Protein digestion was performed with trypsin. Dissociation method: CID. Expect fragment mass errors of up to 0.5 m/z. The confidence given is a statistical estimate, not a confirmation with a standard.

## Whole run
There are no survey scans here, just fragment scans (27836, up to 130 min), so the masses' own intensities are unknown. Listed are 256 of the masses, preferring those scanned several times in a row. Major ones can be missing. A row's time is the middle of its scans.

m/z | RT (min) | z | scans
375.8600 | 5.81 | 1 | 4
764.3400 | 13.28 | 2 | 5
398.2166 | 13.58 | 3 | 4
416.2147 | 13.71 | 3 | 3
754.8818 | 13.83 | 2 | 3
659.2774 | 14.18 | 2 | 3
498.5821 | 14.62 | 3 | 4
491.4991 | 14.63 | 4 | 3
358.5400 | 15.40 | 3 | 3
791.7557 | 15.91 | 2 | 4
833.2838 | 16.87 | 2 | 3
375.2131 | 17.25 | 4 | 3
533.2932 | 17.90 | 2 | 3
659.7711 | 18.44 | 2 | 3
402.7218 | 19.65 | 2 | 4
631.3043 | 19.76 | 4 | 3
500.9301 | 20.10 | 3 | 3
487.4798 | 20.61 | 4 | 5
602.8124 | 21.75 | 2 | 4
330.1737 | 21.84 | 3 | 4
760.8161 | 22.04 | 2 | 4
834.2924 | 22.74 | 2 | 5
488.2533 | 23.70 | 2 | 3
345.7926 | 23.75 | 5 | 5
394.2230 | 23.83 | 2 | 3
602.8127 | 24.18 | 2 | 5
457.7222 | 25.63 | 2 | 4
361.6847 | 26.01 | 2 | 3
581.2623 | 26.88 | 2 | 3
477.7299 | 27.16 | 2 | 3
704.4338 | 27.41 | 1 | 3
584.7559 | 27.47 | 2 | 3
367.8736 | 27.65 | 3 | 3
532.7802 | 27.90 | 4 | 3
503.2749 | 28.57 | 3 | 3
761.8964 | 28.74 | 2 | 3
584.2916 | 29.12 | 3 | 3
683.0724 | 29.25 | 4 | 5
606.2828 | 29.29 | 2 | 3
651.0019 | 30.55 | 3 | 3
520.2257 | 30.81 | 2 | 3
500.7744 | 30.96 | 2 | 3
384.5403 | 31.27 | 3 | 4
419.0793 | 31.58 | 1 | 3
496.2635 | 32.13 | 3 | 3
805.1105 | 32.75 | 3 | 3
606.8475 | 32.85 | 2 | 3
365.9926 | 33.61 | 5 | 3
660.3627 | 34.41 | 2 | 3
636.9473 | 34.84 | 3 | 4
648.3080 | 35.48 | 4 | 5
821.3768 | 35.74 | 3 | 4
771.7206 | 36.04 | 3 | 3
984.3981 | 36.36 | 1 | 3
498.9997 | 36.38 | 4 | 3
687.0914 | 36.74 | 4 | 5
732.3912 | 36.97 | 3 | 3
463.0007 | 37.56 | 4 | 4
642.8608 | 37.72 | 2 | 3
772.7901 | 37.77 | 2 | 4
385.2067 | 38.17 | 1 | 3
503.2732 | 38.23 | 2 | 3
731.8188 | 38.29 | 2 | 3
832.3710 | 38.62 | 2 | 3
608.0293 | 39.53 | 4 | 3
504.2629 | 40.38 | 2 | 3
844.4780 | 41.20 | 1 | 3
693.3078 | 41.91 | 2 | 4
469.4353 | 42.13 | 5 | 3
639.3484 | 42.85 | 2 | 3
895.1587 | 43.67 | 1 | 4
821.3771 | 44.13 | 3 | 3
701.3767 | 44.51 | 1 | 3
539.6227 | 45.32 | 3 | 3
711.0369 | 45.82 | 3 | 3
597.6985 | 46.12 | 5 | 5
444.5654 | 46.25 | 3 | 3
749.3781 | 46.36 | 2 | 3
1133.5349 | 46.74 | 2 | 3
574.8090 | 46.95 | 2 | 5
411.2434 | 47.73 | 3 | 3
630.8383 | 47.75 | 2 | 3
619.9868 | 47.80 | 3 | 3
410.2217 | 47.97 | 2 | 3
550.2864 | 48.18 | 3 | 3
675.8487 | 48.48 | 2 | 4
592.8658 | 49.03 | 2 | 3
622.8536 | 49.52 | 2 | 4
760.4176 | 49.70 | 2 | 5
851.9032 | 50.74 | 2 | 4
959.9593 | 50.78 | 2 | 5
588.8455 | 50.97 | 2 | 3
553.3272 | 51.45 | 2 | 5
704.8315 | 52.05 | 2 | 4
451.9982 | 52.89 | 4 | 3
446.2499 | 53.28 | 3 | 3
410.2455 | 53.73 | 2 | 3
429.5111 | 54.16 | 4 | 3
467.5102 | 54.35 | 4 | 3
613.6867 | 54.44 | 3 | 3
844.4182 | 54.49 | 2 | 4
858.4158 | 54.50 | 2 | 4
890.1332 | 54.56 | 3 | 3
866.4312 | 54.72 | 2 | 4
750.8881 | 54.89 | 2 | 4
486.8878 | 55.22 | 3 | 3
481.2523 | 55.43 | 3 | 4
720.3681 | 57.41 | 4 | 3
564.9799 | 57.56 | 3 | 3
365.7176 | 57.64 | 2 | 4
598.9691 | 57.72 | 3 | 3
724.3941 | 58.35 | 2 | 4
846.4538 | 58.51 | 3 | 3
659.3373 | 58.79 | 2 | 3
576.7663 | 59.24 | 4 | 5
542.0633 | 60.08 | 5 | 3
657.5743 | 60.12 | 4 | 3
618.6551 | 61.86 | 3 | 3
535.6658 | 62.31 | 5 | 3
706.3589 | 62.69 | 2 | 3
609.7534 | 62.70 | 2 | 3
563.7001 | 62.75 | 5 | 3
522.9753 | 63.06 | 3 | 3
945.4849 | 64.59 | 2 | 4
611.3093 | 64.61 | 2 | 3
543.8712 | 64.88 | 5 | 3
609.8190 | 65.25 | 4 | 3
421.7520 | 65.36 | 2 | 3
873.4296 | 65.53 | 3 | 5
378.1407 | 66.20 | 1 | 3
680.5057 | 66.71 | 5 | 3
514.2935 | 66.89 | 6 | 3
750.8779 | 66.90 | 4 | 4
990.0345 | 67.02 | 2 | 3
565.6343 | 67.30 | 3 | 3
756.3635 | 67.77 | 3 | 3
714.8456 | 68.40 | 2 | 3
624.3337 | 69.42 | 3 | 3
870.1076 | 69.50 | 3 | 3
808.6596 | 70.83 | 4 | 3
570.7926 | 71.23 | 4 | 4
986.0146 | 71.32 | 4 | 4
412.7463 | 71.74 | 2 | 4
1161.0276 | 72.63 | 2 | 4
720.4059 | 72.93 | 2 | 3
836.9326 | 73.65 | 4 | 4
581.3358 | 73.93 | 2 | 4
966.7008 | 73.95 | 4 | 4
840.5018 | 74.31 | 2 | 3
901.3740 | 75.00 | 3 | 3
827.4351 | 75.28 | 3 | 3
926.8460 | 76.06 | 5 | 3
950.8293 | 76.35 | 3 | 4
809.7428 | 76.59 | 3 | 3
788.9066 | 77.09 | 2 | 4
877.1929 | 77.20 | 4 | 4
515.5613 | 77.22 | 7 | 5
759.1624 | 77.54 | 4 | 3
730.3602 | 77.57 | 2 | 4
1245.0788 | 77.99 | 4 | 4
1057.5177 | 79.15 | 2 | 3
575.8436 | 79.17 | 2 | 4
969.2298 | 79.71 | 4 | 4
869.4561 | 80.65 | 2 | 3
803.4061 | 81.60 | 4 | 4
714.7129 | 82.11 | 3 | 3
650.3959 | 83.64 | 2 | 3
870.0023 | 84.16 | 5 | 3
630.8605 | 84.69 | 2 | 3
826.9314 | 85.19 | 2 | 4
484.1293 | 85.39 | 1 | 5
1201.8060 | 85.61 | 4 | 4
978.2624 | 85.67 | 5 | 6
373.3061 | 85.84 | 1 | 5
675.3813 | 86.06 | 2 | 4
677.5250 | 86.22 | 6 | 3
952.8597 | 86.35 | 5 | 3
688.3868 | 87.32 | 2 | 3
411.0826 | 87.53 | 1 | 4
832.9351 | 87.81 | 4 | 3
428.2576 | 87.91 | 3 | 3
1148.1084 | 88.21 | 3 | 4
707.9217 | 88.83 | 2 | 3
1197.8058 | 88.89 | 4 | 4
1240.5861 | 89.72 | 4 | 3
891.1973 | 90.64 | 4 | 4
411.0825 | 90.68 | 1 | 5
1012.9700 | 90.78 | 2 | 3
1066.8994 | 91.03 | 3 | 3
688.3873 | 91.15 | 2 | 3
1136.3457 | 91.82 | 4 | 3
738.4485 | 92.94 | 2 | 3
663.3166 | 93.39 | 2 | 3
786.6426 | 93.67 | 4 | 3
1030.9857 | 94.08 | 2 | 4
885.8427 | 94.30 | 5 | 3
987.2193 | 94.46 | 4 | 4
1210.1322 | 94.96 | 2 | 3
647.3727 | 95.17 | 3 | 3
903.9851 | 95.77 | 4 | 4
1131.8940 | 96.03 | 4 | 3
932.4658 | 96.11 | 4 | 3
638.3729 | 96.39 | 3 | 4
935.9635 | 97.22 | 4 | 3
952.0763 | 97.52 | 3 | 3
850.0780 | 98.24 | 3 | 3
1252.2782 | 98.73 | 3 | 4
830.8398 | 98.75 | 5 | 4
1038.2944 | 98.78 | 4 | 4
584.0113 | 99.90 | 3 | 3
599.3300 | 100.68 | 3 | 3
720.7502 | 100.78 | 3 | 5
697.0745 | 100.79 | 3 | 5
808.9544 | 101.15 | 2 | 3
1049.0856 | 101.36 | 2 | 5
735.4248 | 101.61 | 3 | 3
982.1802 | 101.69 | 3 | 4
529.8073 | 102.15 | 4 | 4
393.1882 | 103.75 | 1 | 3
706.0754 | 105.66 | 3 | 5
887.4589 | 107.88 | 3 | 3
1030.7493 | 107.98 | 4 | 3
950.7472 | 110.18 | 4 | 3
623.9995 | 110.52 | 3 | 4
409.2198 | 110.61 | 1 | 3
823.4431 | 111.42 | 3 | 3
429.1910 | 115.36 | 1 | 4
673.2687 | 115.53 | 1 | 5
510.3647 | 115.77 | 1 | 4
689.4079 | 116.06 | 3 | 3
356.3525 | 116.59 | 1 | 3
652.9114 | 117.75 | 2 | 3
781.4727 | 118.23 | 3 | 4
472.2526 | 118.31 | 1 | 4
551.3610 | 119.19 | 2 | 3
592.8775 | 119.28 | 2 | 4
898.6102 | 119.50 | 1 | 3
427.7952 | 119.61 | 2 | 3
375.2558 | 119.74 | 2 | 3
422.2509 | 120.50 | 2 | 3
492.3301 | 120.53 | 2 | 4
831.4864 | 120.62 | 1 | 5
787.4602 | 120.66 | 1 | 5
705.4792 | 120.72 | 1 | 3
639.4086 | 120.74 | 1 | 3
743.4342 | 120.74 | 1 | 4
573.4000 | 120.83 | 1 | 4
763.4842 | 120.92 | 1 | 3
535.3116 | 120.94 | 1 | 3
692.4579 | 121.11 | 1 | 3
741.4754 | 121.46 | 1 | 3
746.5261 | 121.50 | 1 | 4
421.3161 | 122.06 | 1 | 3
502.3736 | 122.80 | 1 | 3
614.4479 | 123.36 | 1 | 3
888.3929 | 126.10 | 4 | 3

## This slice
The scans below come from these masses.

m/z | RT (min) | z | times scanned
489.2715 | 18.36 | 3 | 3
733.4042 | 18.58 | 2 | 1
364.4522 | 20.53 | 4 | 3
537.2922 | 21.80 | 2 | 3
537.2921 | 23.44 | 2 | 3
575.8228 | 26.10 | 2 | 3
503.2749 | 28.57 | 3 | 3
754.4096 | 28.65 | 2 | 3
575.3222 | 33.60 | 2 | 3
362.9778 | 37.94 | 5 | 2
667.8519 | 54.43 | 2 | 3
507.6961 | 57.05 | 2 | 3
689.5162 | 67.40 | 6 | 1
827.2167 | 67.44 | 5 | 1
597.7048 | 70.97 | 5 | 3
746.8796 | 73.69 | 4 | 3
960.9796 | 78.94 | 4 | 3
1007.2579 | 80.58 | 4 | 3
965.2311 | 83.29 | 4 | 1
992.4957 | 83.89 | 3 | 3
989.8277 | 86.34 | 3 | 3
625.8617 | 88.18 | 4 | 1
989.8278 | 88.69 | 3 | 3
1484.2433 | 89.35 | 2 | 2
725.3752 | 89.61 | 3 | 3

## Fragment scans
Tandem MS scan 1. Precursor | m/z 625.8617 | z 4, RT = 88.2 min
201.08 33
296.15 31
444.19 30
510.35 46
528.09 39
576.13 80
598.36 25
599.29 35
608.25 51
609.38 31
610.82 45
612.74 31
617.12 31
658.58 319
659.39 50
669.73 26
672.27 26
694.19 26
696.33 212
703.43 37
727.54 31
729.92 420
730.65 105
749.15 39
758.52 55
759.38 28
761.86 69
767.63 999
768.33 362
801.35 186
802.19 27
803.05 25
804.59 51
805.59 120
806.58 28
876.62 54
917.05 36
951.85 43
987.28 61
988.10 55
Fragment matches: 758.52: y14++, 696.33: y20+++, 729.92: y21+++, 767.63: y22+++, 201.08: b2, 528.09: b5, 599.29: b6, 296.15: b3-H2O, 658.58: y19+++ or y6, 801.35: b16++ or y23+++
Peptide matches:
  VTITIAADSIETAVKSELVNVAKK, 99%

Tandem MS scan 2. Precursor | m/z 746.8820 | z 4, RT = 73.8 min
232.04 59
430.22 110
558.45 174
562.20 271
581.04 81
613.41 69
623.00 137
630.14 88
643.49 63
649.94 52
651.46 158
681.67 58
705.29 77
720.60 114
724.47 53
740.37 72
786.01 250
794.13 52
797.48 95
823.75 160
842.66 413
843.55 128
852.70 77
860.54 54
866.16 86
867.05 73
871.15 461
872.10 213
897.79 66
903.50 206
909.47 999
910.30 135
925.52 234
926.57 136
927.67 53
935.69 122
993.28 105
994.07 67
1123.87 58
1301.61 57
Fragment matches: 430.22: y4, 643.49: y6, 740.37: y7, 797.48: y8, 925.52: y10, 720.60: y14++, 794.13: y15++, 842.66: y16++, 562.20: y16+++, 871.15: y17++, 581.04: y17+++, 935.69: y18++, 993.28: y19++, 705.29: y20+++, 786.01: y22+++, 823.75: y23+++, 866.16: y24+++, 909.47: y25+++, 558.45: b9++, 623.00: b10++, 1301.61: b11, 651.46: b11++, 852.70: b23+++, 232.04: a2, 926.57: y10 isotope
Peptide matches:
  C(cam)VEQIIEKDEGPFYTHLGAGPNVAAIR, 99%

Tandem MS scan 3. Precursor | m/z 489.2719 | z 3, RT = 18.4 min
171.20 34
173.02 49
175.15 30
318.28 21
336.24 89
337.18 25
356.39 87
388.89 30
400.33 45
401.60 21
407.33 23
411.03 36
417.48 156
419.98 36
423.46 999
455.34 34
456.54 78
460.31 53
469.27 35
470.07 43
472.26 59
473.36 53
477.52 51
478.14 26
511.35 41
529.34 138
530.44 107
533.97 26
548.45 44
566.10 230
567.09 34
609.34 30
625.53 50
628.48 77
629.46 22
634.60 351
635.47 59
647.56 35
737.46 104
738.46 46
Fragment matches: 400.33: y4, 529.34: y5, 628.48: y6, 566.10: y11++, 634.60: y12++, 423.46: y12+++, 336.24: b3, 407.33: b4, 609.34: b6, 737.46: b7, 469.27: b9++, 533.97: b10++, 647.56: b12++, 511.35: y5-H2O, 417.48: y12-H2O+++, 318.28: b3-H2O, 171.20: a2, 356.39: y7-H2O++ or b10+++, 629.46: y6 isotope, 738.46: b7 isotope
Peptide matches:
  VVHASDKTVEVKPG, 99%

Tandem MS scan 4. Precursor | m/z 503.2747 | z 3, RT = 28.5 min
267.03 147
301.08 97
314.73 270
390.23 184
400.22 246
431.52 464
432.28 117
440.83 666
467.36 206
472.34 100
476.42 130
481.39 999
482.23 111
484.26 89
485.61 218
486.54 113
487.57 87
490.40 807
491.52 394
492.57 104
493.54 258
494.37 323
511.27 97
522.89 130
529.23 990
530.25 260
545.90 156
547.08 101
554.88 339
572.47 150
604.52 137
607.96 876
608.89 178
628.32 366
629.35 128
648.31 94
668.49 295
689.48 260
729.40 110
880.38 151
Relative to scan 3, the neutral mass is about 42.01 Da heavier. The peaks in common include that scan's y4, y5 and y6. Shifted by that mass, divided by the ion's charge: that scan's b9++ to 490.40, b10++ to 554.88, b12++ to 668.49.
Fragment matches: 301.08: y3, 400.22: y4, 529.23: y5, 628.32: y6, 314.73: y6++, 729.40: y7, 390.23: b7++, 880.38: b8, 440.83: b8++, 490.40: b9++, 554.88: b10++, 604.52: b11++, 668.49: b12++, 511.27: y5-H2O, 481.39: b9-H2O++, 545.90: b10-H2O++, 530.25: y5 isotope, 629.35: y6 isotope
Peptide matches:
  VVHASDK(ac)TVEVKPG, 99%

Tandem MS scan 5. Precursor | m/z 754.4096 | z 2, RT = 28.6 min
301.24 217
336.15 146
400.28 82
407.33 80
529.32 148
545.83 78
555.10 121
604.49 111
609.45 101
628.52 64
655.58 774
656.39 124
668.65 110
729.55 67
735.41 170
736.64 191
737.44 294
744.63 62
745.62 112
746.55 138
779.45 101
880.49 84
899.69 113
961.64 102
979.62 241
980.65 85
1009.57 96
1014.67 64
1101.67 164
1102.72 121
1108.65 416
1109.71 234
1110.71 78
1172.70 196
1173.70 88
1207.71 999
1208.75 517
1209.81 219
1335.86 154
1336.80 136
Same neutral mass as scan 4, in a different charge state and at about the same time. Shared peaks include scan 4's b10++, b11++, b12++, y3, y4, y5, y6 and y7.
Fragment matches: 301.24: y3, 400.28: y4, 529.32: y5, 628.52: y6, 729.55: y7, 899.69: y8, 1014.67: y9, 1101.67: y10, 1172.70: y11, 655.58: y12++, 336.15: b3, 407.33: b4, 609.45: b6, 779.45: b7, 880.49: b8, 979.62: b9, 1108.65: b10, 555.10: b10++, 1207.71: b11, 604.49: b11++, 1335.86: b12, 668.65: b12++, 961.64: b9-H2O, 545.83: b10-H2O++, 745.62: p-H2O++, 980.65: b9 isotope, 1102.72: y10 isotope, 1109.71: b10 isotope, 1173.70: y11 isotope, 1208.75: b11 isotope, 1336.80: b12 isotope
Peptide matches:
  VVHASDK(ac)TVEVKPG, 99%

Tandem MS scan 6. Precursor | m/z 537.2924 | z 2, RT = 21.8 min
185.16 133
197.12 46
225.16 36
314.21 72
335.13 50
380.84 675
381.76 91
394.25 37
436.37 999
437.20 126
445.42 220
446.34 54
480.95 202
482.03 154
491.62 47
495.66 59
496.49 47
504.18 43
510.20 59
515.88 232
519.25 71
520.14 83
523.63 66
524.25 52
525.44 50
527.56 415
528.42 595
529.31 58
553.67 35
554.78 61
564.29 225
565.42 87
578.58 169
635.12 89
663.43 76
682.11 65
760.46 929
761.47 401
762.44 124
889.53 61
Fragment matches: 335.13: y2, 436.37: y3, 564.29: y4, 663.43: y5, 760.46: y6, 380.84: y6++, 889.53: y7, 445.42: y7++, 480.95: y8++, 185.16: b2, 314.21: b3, 510.20: b5, 394.25: b4-NH3, 528.42: p-H2O++, 437.20: y3 isotope, 565.42: y4 isotope, 761.47: y6 isotope
Peptide matches:
  LAEPVKTC(cam)R, 99%

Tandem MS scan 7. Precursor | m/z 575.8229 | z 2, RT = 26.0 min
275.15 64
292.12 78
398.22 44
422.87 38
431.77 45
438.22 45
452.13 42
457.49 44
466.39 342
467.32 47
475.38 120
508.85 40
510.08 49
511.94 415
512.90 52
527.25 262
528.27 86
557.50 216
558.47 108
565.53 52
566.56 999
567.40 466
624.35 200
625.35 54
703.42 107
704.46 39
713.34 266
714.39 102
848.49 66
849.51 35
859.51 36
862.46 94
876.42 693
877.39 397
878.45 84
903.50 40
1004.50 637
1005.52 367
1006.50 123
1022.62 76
Fragment matches: 275.15: y2, 438.22: y3, 624.35: y4, 398.22: b3, 527.25: b4, 713.34: b5, 876.42: b6, 1004.50: b7, 859.51: b6-NH3, 848.49: a6, 566.56: p-H2O++, 528.27: b4 isotope, 625.35: y4 isotope, 714.39: b5 isotope, 877.39: b6 isotope, 1005.52: b7 isotope
Peptide matches:
  RLQEWYKK, 99%

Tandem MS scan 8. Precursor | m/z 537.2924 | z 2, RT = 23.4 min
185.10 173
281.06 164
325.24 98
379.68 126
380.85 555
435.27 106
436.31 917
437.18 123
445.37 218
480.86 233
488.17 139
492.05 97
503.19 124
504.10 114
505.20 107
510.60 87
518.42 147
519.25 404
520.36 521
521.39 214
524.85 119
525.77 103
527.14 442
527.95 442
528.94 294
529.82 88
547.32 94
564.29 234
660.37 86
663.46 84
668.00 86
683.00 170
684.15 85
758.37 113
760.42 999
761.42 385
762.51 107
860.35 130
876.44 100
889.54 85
The same precursor as scan 6, but 2 min later. Shared peaks include scan 6's y3, y4, y5, y6, y6++, y7, y7++ and y8++.
Fragment matches: 436.31: y3, 564.29: y4, 663.46: y5, 760.42: y6, 380.85: y6++, 889.54: y7, 445.37: y7++, 480.86: y8++, 185.10: b2, 547.32: y4-NH3, 527.95: p-H2O++, 437.18: y3 isotope, 761.42: y6 isotope
Peptide matches:
  LAEPVKTC(cam)R, 99%

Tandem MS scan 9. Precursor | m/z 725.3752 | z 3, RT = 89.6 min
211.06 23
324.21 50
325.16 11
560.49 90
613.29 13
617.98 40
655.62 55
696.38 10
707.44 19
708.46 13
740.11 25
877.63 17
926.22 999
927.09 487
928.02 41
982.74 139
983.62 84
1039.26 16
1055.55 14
Fragment matches: 560.49: y10++, 740.11: y13++, 926.22: y16++, 982.74: y17++, 655.62: y17+++, 211.06: b2, 324.21: b3, 696.38: b6, 1055.55: b9
Peptide matches:
  PLIPC(cam)DLMDGRDAFLTLAR, 90%

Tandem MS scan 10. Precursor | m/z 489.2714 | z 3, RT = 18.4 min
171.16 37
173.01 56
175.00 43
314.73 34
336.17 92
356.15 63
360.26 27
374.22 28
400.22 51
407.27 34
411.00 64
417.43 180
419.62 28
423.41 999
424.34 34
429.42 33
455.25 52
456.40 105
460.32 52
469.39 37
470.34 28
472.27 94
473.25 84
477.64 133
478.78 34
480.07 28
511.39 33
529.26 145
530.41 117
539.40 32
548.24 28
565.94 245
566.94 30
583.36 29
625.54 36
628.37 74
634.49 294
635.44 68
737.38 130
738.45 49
The same precursor as scan 3 and at about the same time. The peaks in common include that scan's b7, b9++, y4, y5, y6, y11++, y12++ and y12+++.
Fragment matches: 173.01: y2, 400.22: y4, 529.26: y5, 628.37: y6, 429.42: y8++, 565.94: y11++, 634.49: y12++, 423.41: y12+++, 456.40: y13+++, 336.17: b3, 407.27: b4, 737.38: b7, 469.39: b9++, 583.36: b11++, 171.16: a2, 738.45: b7 isotope
Peptide matches:
  VVHASDKTVEVKPG, 99%

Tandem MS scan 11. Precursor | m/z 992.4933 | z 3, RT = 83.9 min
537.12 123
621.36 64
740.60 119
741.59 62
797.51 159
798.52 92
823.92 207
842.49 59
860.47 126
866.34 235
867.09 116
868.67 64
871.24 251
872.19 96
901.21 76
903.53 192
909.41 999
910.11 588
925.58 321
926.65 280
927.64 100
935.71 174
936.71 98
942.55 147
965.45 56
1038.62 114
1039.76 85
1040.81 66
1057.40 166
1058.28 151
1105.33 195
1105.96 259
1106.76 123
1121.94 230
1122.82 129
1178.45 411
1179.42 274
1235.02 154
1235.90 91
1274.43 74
Compared with scan 2, this peptide measures about 9.04 Da lighter. Shared peaks include scan 2's y8, y10, y16++, y17++, y18++, y23+++, y24+++ and y25+++.
Fragment matches: 740.60: y7, 797.51: y8, 868.67: y9, 925.58: y10, 1038.62: y11, 842.49: y16++, 871.24: y17++, 935.71: y18++, 1057.40: y20++, 1121.94: y21++, 1178.45: y22++, 1235.02: y23++, 823.92: y23+++, 866.34: y24+++, 909.41: y25+++, 942.55: y26+++, 621.36: b5, 901.21: b15++, 741.59: y7 isotope, 798.52: y8 isotope, 1039.76: y11 isotope
Peptide matches:
  C(triox)VEQIIEKDEGPFYTHLGAGPNVAAIR, 85%
  another sequence or form, 15%

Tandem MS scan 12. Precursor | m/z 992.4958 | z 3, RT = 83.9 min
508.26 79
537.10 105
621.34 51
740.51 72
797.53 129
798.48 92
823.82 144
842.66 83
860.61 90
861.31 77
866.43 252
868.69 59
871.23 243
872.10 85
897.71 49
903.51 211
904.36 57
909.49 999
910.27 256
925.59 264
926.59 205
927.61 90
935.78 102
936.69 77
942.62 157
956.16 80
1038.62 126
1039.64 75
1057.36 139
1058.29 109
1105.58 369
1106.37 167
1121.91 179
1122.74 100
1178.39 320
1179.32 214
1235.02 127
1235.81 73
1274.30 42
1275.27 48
Fragment matches: 740.51: y7, 797.53: y8, 868.69: y9, 925.59: y10, 1038.62: y11, 842.66: y16++, 871.23: y17++, 935.78: y18++, 1057.36: y20++, 1121.91: y21++, 1178.39: y22++, 1235.02: y23++, 823.82: y23+++, 866.43: y24+++, 909.49: y25+++, 508.26: b4, 621.34: b5, 1039.64: y11 isotope
Peptide matches:
  C(triox)VEQIIEKDEGPFYTHLGAGPNVAAIR, 35%
  another sequence or form, 65%

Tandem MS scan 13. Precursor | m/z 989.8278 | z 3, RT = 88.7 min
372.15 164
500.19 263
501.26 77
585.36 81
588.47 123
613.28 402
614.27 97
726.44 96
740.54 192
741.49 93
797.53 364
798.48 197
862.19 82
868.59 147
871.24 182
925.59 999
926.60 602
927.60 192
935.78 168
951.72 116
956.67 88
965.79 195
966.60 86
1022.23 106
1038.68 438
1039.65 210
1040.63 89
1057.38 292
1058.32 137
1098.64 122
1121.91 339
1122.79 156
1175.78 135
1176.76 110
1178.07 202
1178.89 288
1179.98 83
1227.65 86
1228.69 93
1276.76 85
Against scan 2, the neutral mass is about 17.04 Da lighter. Shared peaks include that scan's y7, y8, y10, y17++ and y18++.
Fragment matches: 740.54: y7, 797.53: y8, 868.59: y9, 925.59: y10, 1038.68: y11, 1175.78: y12, 588.47: y12++, 1276.76: y13, 871.24: y17++, 935.78: y18++, 1057.38: y20++, 1121.91: y21++, 1178.07: y22++, 372.15: b3, 500.19: b4, 613.28: b5, 726.44: b6, 1098.64: b9, 1227.65: b10, 965.79: b16++, 1022.23: b17++, 862.19: y17-H2O++, 956.67: b16-H2O++, 585.36: a5, 501.26: b4 isotope, 614.27: b5 isotope, 741.49: y7 isotope, 798.48: y8 isotope, 926.60: y10 isotope, 1039.65: y11 isotope, 1176.76: y12 isotope
Peptide matches:
  C(pyrocam)VEQIIEKDEGPFYTHLGAGPNVAAIR, 70%
  another sequence or form, 30%

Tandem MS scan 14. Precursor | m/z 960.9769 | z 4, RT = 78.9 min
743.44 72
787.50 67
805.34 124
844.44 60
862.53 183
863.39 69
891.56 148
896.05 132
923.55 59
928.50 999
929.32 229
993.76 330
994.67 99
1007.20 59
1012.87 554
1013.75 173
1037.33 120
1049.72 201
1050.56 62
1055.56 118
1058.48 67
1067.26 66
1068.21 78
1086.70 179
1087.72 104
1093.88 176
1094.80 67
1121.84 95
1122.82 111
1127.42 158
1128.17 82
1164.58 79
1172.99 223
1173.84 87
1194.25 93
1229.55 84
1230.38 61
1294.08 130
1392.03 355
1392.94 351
Fragment matches: 743.44: y7, 1037.33: y19++, 1122.82: y21++, 1229.55: y23++, 1294.08: y24++, 1392.03: y26++, 928.50: y26+++, 1012.87: y29+++, 1093.88: y31+++, 805.34: b7, 862.53: b8, 1058.48: b10, 787.50: b7-H2O, 844.44: b8-H2O, 993.76: y28+++ or y9-H2O, 1172.99: y22++ or b22-H2O++, 863.39: b8 isotope
Peptide matches:
  FLAETDQGPVPVEITAVEDDHVVVDGN(-nh3)HMLAGQNLK, 15%
  FLAETDQGPVPVEITAVEDDHVVVDGNHMLAGQN(-nh3)LK, 10%
  FLAETDQGPVPVEITAVEDDHVVVDGNHMLAGQ(-nh3)NLK, 5%
  another sequence or form, 70%

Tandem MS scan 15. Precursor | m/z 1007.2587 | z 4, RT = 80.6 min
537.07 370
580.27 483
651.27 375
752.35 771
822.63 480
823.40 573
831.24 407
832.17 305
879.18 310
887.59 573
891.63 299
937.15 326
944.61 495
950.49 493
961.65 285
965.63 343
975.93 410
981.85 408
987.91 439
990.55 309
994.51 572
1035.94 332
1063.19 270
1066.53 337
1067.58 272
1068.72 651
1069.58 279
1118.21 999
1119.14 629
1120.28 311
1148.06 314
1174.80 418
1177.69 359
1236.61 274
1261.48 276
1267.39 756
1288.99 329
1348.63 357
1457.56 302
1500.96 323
Fragment matches: 580.27: y6, 651.27: y7, 752.35: y8, 823.40: y9, 1066.53: y11, 961.65: y19++, 1068.72: y21++, 1118.21: y22++, 1174.80: y23++, 1067.58: y11 isotope
Peptide matches:
  QVSDGVAHIHASFNNTIVTITDRQGNALGWATAGGSGFR, 90%

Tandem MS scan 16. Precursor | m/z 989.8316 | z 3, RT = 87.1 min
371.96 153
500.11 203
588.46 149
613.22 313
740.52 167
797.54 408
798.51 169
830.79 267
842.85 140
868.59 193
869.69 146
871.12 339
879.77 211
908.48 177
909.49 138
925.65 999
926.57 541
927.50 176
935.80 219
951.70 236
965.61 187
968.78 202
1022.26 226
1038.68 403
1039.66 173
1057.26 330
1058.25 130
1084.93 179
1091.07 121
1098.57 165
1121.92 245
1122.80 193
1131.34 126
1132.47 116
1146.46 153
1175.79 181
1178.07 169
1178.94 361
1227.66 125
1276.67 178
Against scan 2, the neutral mass is about 17.03 Da lighter. The peaks in common include that scan's y7, y8, y10, y16++, y17++ and y18++.
Fragment matches: 740.52: y7, 797.54: y8, 868.59: y9, 925.65: y10, 1038.68: y11, 1175.79: y12, 588.46: y12++, 1276.67: y13, 842.85: y16++, 871.12: y17++, 935.80: y18++, 1057.26: y20++, 1121.92: y21++, 1178.07: y22++, 500.11: b4, 613.22: b5, 1098.57: b9, 1227.66: b10, 1022.26: b17++, 908.48: y10-NH3, 965.61: b16++ or b8-H2O, 798.51: y8 isotope, 926.57: y10 isotope, 1039.66: y11 isotope
Peptide matches:
  C(cam)VEQ(-nh3)IIEKDEGPFYTHLGAGPNVAAIR, 70%
  another sequence or form, 30%

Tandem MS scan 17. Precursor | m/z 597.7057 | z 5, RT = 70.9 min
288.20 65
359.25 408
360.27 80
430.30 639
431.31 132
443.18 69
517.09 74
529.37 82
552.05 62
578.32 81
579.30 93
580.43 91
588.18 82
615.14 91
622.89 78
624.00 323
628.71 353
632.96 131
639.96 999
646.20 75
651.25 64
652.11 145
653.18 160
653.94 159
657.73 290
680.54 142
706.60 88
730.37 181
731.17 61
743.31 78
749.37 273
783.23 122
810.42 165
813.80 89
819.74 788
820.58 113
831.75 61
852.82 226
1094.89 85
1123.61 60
The same neutral mass as scan 2, at another charge, but 3 min earlier. The peaks in common include that scan's b10++, b11++ and y4.
Fragment matches: 288.20: y2, 359.25: y3, 430.30: y4, 529.37: y5, 624.00: y18+++, 517.09: b4, 743.31: b6, 622.89: b10++, 651.25: b11++, 706.60: b18+++, 1094.89: b19++, 730.37: b19+++, 749.37: b20+++, 819.74: b22+++, 360.27: y3 isotope, 431.31: y4 isotope
Peptide matches:
  C(cam)VEQIIEKDEGPFYTHLGAGPNVAAIR, 99%

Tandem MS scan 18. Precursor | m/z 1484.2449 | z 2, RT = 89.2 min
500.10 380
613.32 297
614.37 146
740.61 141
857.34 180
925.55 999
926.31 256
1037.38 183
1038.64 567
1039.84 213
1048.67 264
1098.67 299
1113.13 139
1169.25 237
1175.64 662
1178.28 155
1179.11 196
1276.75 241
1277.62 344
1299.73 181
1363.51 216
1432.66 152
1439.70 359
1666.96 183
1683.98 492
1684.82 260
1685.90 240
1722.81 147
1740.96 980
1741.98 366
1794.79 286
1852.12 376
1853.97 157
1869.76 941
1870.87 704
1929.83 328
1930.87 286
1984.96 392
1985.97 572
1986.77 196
Fragment matches: no assignments
Peptide matches: unassigned

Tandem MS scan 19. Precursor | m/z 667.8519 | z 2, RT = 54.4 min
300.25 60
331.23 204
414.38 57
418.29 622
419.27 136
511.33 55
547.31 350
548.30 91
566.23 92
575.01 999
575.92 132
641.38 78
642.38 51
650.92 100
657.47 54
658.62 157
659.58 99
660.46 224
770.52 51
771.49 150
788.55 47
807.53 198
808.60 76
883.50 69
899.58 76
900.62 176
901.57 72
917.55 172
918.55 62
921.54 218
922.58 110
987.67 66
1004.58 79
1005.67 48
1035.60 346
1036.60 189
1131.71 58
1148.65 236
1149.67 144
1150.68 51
Fragment matches: 331.23: y3, 418.29: y4, 547.31: y5, 660.46: y6, 807.53: y7, 921.54: y8, 1035.60: y9, 1148.65: y10, 575.01: y10++, 300.25: b3, 414.38: b4, 788.55: b7, 917.55: b8, 1004.58: b9, 1131.71: y10-NH3, 511.33: b5-NH3, 657.47: b6-H2O, 770.52: b7-H2O, 771.49: b7-NH3, 899.58: b8-H2O, 987.67: b9-NH3, 419.27: y4 isotope, 548.30: y5 isotope, 808.60: y7 isotope, 918.55: b8 isotope, 922.58: y8 isotope, 1005.67: b9 isotope, 1036.60: y9 isotope, 1149.67: y10 isotope
Peptide matches:
  SVLNNFIESPSK, 99%

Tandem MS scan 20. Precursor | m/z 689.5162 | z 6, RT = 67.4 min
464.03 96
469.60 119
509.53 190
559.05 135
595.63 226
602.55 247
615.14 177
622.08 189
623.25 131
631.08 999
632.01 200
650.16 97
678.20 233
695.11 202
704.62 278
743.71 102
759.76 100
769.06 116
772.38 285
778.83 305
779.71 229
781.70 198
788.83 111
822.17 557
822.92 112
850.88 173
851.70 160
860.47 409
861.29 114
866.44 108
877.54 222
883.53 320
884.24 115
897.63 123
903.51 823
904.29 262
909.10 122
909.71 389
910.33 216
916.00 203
Fragment matches: 631.08: y11++, 769.06: y13++, 860.47: b8, 861.29: b8 isotope
Peptide matches:
  EFGGKPEDEQLHVLPLYKVSDVDEFGSVEAQEEKKR, 90%

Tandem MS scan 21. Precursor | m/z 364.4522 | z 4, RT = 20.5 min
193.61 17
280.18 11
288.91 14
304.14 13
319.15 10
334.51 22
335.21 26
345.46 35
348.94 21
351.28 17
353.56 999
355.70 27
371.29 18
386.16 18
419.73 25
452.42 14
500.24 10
Fragment matches: no assignments
Peptide matches:
  EEPIDIIKAPSSR, 60%
  another sequence or form, 40%

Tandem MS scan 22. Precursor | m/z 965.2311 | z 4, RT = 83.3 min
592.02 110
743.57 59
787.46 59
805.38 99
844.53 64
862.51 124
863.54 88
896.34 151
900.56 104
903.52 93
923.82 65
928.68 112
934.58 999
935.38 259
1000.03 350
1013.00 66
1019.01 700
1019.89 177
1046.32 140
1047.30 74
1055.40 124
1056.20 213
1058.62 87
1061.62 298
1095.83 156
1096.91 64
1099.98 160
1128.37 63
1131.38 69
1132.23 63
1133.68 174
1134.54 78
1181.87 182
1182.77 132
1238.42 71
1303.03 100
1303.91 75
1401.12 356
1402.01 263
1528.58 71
Fragment matches: 743.57: y7, 592.02: y11++, 1046.32: y19++, 1095.83: y20++, 1131.38: y21++, 1181.87: y22++, 1238.42: y23++, 1303.03: y24++, 1401.12: y26++, 934.58: y26+++, 1019.01: y29+++, 1061.62: y30+++, 1099.98: y31+++, 1133.68: y32+++, 805.38: b7, 862.51: b8, 1058.62: b10, 787.46: b7-H2O, 844.53: b8-H2O, 1055.40: b20-H2O++ or y30-H2O+++, 863.54: b8 isotope
Peptide matches:
  FLAETDQGPVPVEITAVEDDHVVVDGNHMLAGQNLK, 90%

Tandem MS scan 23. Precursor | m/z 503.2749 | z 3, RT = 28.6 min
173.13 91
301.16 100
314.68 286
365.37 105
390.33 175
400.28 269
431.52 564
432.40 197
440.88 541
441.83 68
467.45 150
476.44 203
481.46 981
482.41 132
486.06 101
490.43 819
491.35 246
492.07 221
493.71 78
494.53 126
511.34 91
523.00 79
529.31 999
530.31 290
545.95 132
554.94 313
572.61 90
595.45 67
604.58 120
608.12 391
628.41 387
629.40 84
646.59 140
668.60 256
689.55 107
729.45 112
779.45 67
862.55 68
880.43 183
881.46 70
The same precursor as scan 4 and at about the same time. Recurring here: that scan's b11++, b12++, y3, y4, y5, y6, y6++ and y7.
Fragment matches: 173.13: y2, 301.16: y3, 400.28: y4, 529.31: y5, 628.41: y6, 314.68: y6++, 729.45: y7, 365.37: y7++, 779.45: b7, 390.33: b7++, 880.43: b8, 440.88: b8++, 490.43: b9++, 554.94: b10++, 604.58: b11++, 668.60: b12++, 511.34: y5-H2O, 646.59: y12-H2O++, 862.55: b8-H2O, 481.46: b9-H2O++, 545.95: b10-H2O++, 595.45: b11-H2O++, 530.31: y5 isotope, 629.40: y6 isotope, 881.46: b8 isotope
Peptide matches:
  VVHASDK(ac)TVEVKPG, 99%

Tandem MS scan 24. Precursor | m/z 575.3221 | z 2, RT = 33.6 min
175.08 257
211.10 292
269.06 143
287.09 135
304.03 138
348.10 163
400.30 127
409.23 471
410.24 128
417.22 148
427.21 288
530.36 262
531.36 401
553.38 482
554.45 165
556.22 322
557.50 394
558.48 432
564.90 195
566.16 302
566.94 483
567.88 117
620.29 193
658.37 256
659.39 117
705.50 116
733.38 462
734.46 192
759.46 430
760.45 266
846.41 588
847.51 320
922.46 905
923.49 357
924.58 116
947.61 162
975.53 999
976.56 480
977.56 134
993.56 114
Fragment matches: 175.08: y1, 304.03: y2, 417.22: y3, 530.36: y4, 658.37: y5, 759.46: y6, 922.46: y7, 620.29: b5, 733.38: b6, 846.41: b7, 975.53: b8, 287.09: y2-NH3, 211.10: b2-NH3, 566.16: p-H2O++, 659.39: y5 isotope, 734.46: b6 isotope, 760.45: y6 isotope, 847.51: b7 isotope, 923.49: y7 isotope, 976.56: b8 isotope
Peptide matches:
  ARYTQLIER, 99%

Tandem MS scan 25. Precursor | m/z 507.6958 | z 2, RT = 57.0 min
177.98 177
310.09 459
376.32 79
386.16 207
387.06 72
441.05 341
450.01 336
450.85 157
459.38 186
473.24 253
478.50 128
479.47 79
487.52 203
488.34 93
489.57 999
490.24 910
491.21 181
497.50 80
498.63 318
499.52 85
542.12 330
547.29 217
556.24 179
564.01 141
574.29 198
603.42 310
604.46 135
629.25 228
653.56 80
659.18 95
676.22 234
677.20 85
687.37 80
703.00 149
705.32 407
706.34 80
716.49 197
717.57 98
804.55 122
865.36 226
Fragment matches: 310.09: y2, 441.05: y3, 542.12: y4, 629.25: y5, 386.16: b3, 473.24: b4, 574.29: b5, 705.32: b6, 865.36: b7, 556.24: b5-H2O, 687.37: b6-H2O, 498.63: p-H2O++, 387.06: b3 isotope, 706.34: b6 isotope
Peptide matches:
  AQWSTMC(cam)M, 99%

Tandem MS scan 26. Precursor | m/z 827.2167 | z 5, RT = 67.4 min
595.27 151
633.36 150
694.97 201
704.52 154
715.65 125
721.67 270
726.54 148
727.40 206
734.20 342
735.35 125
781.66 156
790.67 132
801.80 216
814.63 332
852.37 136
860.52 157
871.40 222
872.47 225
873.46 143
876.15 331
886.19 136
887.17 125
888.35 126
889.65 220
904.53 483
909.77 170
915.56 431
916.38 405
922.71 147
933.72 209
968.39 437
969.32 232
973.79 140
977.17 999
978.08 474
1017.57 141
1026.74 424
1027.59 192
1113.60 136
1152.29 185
Fragment matches: 888.35: y7, 1017.57: y8, 704.52: y12++, 876.15: y15++, 933.72: y16++, 1026.74: y18++, 889.65: y23+++, 922.71: y24+++, 968.39: y25+++, 860.52: b8, 734.20: b13++, 790.67: b14++, 871.40: y7-NH3
Peptide matches:
  EFGGKPEDEQLHVLPLYKVSDVDEFGSVEAQEEKKR, 90%

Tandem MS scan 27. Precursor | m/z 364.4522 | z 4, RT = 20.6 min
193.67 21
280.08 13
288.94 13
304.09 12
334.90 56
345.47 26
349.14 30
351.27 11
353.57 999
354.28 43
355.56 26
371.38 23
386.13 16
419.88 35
Fragment matches: no assignments
Peptide matches:
  EEPIDIIKAPSSR, 60%
  another sequence or form, 40%

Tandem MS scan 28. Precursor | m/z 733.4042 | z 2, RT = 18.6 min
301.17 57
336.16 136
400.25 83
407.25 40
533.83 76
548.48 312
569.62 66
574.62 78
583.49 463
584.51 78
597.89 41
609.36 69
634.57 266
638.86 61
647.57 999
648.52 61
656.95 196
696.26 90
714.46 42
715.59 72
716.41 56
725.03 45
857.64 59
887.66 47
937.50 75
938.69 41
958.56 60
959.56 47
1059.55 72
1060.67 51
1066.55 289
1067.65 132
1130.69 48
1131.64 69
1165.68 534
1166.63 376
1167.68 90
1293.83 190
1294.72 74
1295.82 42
Same neutral mass as scan 3, in a different charge state and at about the same time. The peaks in common include scan 3's b3, b4, b6, b10++, b12++, y4 and y12++.
Fragment matches: 301.17: y3, 400.25: y4, 857.64: y8, 1059.55: y10, 1130.69: y11, 634.57: y12++, 336.16: b3, 407.25: b4, 609.36: b6, 937.50: b9, 1066.55: b10, 533.83: b10++, 1165.68: b11, 583.49: b11++, 1293.83: b12, 647.57: b12++, 696.26: b13++, 938.69: b9 isotope, 1060.67: y10 isotope, 1067.65: b10 isotope, 1166.63: b11 isotope, 1294.72: b12 isotope
Peptide matches:
  VVHASDKTVEVKPG, 99%

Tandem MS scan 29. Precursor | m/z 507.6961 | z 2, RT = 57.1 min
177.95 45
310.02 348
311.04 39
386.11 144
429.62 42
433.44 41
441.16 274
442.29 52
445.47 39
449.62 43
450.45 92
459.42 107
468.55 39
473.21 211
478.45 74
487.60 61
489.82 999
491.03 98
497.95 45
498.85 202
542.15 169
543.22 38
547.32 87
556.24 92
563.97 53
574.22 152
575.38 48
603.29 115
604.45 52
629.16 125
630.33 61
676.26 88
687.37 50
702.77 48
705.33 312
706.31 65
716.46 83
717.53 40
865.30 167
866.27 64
Same precursor as scan 25 and at about the same time. Recurring here: scan 25's b4, b5, b6, b7, y2, y3, y4 and y5.
Fragment matches: 310.02: y2, 441.16: y3, 542.15: y4, 629.16: y5, 386.11: b3, 473.21: b4, 574.22: b5, 705.33: b6, 865.30: b7, 556.24: b5-H2O, 687.37: b6-H2O, 498.85: p-H2O++, 442.29: y3 isotope, 543.22: y4 isotope, 575.38: b5 isotope, 630.33: y5 isotope, 706.31: b6 isotope, 866.27: b7 isotope
Peptide matches:
  AQWSTMC(cam)M, 99%

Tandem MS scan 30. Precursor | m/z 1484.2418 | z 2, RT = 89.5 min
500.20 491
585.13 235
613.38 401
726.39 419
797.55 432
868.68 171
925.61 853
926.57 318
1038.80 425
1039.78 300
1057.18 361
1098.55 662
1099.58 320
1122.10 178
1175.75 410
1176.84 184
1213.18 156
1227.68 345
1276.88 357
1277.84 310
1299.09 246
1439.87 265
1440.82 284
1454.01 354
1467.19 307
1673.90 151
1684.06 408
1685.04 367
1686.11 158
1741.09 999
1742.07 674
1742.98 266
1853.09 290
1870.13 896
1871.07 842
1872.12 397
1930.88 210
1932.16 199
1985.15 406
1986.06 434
Compared with scan 11, the neutral mass is about 7.99 Da lighter. The peaks in common include that scan's y8, y9, y10, y11 and y20++. Moved by the same mass: that scan's b5 to 613.38.
Fragment matches: 797.55: y8, 868.68: y9, 925.61: y10, 1038.80: y11, 1175.75: y12, 1276.88: y13, 1439.87: y14, 1684.06: y16, 1741.09: y17, 1870.13: y18, 1985.15: y19, 1057.18: y20++, 500.20: b4, 613.38: b5, 726.39: b6, 1098.55: b9, 1227.68: b10, 1853.09: y18-NH3, 1673.90: b14-H2O, 926.57: y10 isotope, 1039.78: y11 isotope, 1099.58: b9 isotope, 1176.84: y12 isotope, 1277.84: y13 isotope, 1440.82: y14 isotope, 1685.04: y16 isotope, 1742.07: y17 isotope, 1871.07: y18 isotope, 1986.06: y19 isotope
Peptide matches:
  C(cam)VEQ(-nh3)IIEKDEGPFYTHLGAGPNVAAIR, 65%
  another sequence or form, 35%

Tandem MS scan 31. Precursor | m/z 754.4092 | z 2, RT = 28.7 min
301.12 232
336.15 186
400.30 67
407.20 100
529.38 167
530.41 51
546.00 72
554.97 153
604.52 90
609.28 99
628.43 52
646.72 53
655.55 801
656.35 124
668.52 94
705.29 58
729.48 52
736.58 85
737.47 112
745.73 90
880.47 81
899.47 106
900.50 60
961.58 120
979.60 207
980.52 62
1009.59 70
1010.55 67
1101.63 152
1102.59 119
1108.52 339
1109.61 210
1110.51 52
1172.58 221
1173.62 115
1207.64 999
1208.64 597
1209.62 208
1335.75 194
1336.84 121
The same precursor as scan 5 and at about the same time. Recurring here: that scan's y4, y5, y6, y7, y8, y10, y11 and y12++.
Fragment matches: 301.12: y3, 400.30: y4, 529.38: y5, 628.43: y6, 729.48: y7, 899.47: y8, 1101.63: y10, 1172.58: y11, 655.55: y12++, 336.15: b3, 407.20: b4, 609.28: b6, 880.47: b8, 979.60: b9, 1108.52: b10, 554.97: b10++, 1207.64: b11, 604.52: b11++, 1335.75: b12, 668.52: b12++, 530.41: y5 isotope, 900.50: y8 isotope, 980.52: b9 isotope, 1102.59: y10 isotope, 1109.61: b10 isotope, 1173.62: y11 isotope, 1208.64: b11 isotope, 1336.84: b12 isotope
Peptide matches:
  VVHASDK(ac)TVEVKPG, 99%

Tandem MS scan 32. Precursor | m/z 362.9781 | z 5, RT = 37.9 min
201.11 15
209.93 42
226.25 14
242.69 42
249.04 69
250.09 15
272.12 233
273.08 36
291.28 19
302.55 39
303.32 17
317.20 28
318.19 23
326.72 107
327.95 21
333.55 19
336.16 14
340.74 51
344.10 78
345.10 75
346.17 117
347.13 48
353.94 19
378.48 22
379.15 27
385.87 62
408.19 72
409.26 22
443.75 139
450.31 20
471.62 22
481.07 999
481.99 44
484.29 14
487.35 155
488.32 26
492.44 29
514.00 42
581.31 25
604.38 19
Fragment matches: 272.12: y2
Peptide matches:
  NKTSTTSSM(ox)VASAEQPR, 90%

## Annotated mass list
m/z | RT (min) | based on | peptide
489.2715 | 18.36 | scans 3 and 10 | VVHASDKTVEVKPG
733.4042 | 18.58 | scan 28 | VVHASDKTVEVKPG
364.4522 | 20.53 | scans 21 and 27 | EEPIDIIKAPSSR (uncertain)
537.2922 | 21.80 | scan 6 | LAEPVKTC(cam)R
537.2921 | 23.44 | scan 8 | LAEPVKTC(cam)R
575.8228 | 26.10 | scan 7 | RLQEWYKK
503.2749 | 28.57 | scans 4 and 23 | VVHASDK(ac)TVEVKPG
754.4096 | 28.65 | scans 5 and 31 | VVHASDK(ac)TVEVKPG
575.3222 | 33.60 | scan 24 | ARYTQLIER
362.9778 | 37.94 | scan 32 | NKTSTTSSM(ox)VASAEQPR
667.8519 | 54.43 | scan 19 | SVLNNFIESPSK
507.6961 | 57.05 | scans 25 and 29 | AQWSTMC(cam)M
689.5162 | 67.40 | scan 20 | EFGGKPEDEQLHVLPLYKVSDVDEFGSVEAQEEKKR
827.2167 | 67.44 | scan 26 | EFGGKPEDEQLHVLPLYKVSDVDEFGSVEAQEEKKR
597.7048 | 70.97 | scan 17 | C(cam)VEQIIEKDEGPFYTHLGAGPNVAAIR
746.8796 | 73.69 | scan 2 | C(cam)VEQIIEKDEGPFYTHLGAGPNVAAIR
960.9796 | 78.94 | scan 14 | FLAETDQGPVPVEITAVEDDHVVVDGN(-nh3)HMLAGQNLK (only a guess)
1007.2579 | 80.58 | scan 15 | QVSDGVAHIHASFNNTIVTITDRQGNALGWATAGGSGFR
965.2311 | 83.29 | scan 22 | FLAETDQGPVPVEITAVEDDHVVVDGNHMLAGQNLK
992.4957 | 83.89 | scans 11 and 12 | C(triox)VEQIIEKDEGPFYTHLGAGPNVAAIR
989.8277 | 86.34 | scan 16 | C(cam)VEQ(-nh3)IIEKDEGPFYTHLGAGPNVAAIR (uncertain)
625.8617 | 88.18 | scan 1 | VTITIAADSIETAVKSELVNVAKK
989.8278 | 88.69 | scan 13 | C(pyrocam)VEQIIEKDEGPFYTHLGAGPNVAAIR (uncertain)
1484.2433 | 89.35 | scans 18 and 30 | C(cam)VEQ(-nh3)IIEKDEGPFYTHLGAGPNVAAIR (uncertain)
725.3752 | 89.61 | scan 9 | PLIPC(cam)DLMDGRDAFLTLAR